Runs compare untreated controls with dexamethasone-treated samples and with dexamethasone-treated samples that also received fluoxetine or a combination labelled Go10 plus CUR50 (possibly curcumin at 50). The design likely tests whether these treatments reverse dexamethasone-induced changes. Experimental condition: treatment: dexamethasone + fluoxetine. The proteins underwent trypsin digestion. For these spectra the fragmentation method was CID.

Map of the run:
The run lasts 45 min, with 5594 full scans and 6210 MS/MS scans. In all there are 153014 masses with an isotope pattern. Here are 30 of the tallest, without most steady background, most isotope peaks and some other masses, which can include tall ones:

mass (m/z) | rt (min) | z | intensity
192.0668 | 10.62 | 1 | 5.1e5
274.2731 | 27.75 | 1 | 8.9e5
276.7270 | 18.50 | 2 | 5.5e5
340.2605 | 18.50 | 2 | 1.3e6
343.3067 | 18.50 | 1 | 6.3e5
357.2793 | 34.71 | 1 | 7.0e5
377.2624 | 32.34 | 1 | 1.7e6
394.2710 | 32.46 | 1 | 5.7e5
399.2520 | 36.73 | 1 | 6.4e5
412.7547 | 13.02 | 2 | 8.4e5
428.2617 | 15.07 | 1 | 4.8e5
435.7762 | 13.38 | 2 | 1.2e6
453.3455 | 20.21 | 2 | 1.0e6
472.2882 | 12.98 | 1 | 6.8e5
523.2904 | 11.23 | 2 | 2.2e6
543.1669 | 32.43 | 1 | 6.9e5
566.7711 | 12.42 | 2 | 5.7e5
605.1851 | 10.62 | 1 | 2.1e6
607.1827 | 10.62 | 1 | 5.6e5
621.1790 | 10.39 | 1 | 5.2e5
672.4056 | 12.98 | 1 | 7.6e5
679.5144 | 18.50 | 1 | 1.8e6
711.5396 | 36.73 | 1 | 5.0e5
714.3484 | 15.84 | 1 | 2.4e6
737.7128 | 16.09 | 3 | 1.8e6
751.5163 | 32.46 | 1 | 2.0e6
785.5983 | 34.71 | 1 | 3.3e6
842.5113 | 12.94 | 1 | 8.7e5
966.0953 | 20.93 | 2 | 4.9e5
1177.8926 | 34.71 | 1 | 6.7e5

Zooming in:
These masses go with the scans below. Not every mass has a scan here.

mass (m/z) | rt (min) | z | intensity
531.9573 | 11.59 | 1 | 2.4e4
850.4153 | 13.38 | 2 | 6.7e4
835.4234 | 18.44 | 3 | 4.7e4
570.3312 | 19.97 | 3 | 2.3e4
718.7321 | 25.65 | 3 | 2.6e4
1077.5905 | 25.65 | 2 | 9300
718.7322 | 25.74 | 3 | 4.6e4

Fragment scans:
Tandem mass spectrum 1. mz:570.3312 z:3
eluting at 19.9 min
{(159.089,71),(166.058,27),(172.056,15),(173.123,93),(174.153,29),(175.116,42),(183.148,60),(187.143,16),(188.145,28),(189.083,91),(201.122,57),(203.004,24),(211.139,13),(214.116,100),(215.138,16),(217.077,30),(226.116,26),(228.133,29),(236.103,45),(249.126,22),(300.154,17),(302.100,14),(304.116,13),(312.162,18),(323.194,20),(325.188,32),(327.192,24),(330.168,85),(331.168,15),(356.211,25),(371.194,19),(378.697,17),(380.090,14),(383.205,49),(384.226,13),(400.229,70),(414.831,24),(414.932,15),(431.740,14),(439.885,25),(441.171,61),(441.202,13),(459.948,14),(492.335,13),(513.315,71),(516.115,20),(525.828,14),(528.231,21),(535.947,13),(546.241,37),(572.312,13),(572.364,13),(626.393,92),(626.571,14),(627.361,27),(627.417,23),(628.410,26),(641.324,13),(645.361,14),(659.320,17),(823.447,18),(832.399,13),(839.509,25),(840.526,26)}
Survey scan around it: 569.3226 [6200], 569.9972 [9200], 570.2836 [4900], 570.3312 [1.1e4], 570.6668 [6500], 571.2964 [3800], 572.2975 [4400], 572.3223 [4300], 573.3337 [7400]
Assigned peaks:
y1	175.116
a2	189.083
b2	217.077
b3	304.116
internal-PIN	325.188
internal-ESL	330.168
internal-ESL 13C	331.168
internal-LEI	356.211
y3-NH3	383.205
y3	400.229
y4	513.315
b5-H2O	528.231
b5	546.241
y5	626.393
b6-H2O	641.324
b6	659.320
y7	839.509
y7 13C	840.526
Top candidate: SESLEIPINVILPQR at M+1
How sure: 98%

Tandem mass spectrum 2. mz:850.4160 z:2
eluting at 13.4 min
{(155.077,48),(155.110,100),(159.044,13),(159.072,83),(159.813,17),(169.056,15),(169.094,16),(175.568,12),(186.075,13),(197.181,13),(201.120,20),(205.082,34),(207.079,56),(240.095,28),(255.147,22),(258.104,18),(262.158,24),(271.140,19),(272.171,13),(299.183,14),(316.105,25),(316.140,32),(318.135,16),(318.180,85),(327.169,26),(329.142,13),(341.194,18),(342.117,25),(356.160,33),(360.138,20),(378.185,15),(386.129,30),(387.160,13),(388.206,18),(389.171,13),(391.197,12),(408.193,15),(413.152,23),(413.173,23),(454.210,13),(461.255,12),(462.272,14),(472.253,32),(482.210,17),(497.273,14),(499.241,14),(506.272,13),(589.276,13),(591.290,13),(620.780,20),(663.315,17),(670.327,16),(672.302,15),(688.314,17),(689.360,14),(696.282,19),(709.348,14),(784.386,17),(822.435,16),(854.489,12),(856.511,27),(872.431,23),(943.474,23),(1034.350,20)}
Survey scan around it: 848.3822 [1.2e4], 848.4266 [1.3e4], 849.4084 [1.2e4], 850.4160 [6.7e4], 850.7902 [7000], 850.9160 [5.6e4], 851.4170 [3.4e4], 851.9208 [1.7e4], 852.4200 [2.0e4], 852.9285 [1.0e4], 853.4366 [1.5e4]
Assigned peaks:
y2	262.158
b4	387.160
y3	391.197
y9(2+)	472.253
b5-H2O	482.210
y5	591.290
y6-H2O	670.327
y6	688.314
y7-NH3	784.386
y8	872.431
y9	943.474
Top candidate: EAEGLEQAALPAEESR
How sure: 75%
Also possible: none of these (prob. 25%)

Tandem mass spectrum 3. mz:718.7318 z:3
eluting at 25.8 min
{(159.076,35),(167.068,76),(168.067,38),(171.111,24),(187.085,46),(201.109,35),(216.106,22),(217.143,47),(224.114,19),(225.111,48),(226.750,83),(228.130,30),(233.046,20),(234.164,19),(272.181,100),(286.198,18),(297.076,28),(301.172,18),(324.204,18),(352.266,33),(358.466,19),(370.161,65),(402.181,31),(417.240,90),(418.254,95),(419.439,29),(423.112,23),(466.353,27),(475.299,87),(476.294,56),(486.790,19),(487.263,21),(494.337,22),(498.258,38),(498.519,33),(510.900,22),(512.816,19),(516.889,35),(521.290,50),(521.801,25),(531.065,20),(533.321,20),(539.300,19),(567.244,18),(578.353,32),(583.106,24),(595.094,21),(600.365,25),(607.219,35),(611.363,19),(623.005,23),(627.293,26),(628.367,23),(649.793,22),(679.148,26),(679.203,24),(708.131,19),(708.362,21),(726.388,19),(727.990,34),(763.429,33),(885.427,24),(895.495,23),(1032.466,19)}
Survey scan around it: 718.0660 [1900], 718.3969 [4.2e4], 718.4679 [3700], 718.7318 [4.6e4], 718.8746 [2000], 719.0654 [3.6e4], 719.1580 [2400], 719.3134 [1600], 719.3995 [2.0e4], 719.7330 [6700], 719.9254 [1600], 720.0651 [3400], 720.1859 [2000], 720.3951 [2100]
Assigned peaks:
b2	159.076
y3(2+)	201.109
b3	216.106
y2	272.181
b4	402.181
y4	498.258
a6	600.365
y5	611.363
b6	628.367
y6-NH3	708.362
b9	895.495
Top candidate: SAGWIIPIGLLFC[+58.0055]NLPEPR
How sure: 90%

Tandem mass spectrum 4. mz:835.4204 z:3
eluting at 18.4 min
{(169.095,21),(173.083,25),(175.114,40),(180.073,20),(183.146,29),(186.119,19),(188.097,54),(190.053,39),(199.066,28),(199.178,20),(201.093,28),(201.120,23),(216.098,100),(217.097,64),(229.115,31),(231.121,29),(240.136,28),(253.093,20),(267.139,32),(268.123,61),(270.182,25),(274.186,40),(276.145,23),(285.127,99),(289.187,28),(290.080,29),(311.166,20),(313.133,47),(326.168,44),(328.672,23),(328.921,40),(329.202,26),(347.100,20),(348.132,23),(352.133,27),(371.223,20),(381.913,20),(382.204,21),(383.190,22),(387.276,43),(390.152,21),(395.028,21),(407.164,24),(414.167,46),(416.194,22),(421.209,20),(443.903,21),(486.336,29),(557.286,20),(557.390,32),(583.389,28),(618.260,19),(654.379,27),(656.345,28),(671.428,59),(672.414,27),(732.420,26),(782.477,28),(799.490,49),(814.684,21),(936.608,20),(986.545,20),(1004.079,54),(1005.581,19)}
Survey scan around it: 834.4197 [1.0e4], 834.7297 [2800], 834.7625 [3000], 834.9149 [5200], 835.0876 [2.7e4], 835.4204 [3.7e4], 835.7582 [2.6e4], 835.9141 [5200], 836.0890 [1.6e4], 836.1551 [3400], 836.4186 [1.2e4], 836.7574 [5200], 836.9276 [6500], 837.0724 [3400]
Assigned peaks:
y1	175.114
a2	188.097
b2-NH3	199.066
b2	216.098
y2	274.186
y3	387.276
internal-GEYG	407.164
internal-YEK	421.209
y4	486.336
y5	557.390
y6-NH3	654.379
y6	671.428
y7-NH3	782.477
y7	799.490
y9-NH3	986.545
Top candidate: TNC[+58.0055]ELYEKLGEYGFQNAVLVR
How sure: 90%

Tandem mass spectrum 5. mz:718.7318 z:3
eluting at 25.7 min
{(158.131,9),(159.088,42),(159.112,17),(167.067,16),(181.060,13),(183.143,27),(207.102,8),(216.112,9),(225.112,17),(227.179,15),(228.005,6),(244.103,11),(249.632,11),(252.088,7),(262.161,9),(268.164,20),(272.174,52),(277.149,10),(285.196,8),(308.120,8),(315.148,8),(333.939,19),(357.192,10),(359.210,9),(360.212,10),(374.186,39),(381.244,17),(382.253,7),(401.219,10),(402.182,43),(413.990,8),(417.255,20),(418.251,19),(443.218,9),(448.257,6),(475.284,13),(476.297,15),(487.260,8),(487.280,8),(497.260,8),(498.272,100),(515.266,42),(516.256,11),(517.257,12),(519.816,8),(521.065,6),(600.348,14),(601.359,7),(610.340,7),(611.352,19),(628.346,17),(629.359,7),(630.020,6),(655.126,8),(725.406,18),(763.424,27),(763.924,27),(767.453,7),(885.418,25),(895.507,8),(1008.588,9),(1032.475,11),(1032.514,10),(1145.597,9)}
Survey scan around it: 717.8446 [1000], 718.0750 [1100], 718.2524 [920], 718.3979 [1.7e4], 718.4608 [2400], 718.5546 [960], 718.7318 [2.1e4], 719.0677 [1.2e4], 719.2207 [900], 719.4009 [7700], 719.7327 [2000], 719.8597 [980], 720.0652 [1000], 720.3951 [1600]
The same precursor as scan 3 and at about the same time. The peaks in common include scan 3's b4, b9, y2 and y5.
Assigned peaks:
y4(2+)	249.632
internal-PIG	268.164
y2	272.174
internal-AGW	315.148
internal-GWI	357.192
a4	374.186
y3	401.219
b4	402.182
b5-H2O	497.260
y4	498.272
b5	515.266
y8(2+)	517.257
a6	600.348
a6 13C	601.359
b6-H2O	610.340
y5	611.352
b6	628.346
b6 13C	629.359
b7	725.406
y13(2+)	763.924
b9	895.507
b10	1008.588
Top candidate: SAGWIIPIGLLFC[+58.0055]NLPEPR
How sure: 90%

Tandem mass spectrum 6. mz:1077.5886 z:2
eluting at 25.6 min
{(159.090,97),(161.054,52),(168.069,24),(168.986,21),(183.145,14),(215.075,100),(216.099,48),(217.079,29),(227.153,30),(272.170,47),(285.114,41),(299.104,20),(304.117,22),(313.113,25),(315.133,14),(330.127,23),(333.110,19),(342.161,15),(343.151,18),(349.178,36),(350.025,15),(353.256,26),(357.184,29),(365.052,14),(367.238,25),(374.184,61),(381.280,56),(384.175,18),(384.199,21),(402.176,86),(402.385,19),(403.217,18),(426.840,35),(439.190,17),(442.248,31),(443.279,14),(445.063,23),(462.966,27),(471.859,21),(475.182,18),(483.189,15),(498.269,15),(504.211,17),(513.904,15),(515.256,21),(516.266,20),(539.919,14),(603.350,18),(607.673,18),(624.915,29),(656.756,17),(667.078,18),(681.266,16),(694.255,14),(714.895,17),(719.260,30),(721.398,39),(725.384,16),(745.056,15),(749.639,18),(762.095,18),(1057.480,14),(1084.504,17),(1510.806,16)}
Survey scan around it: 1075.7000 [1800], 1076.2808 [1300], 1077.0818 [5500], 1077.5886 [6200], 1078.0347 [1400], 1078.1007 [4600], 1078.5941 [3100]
Same neutral mass as scan 3, at another charge and at about the same time. The peaks in common include that scan's b3, b4 and y4.
Assigned peaks:
Imm-W	159.090
b3	216.099
y2	272.170
internal-GWI	357.184
a4	374.184
b4-H2O	384.175
y3-NH3	384.199
b4	402.176
y4	498.269
b5	515.256
b7	725.384
Top candidate: SAGWIIPIGLLFC[+58.0055]NLPEPR
How sure: 90%

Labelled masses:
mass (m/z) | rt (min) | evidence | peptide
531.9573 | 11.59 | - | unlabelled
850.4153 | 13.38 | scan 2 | EAEGLEQAALPAEESR (uncertain)
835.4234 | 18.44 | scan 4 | TNC[+58.0055]ELYEKLGEYGFQNAVLVR
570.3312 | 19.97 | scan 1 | SESLEIPINVILPQR at M+1
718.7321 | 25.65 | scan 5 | SAGWIIPIGLLFC[+58.0055]NLPEPR
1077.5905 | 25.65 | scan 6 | SAGWIIPIGLLFC[+58.0055]NLPEPR
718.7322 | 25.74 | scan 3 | SAGWIIPIGLLFC[+58.0055]NLPEPR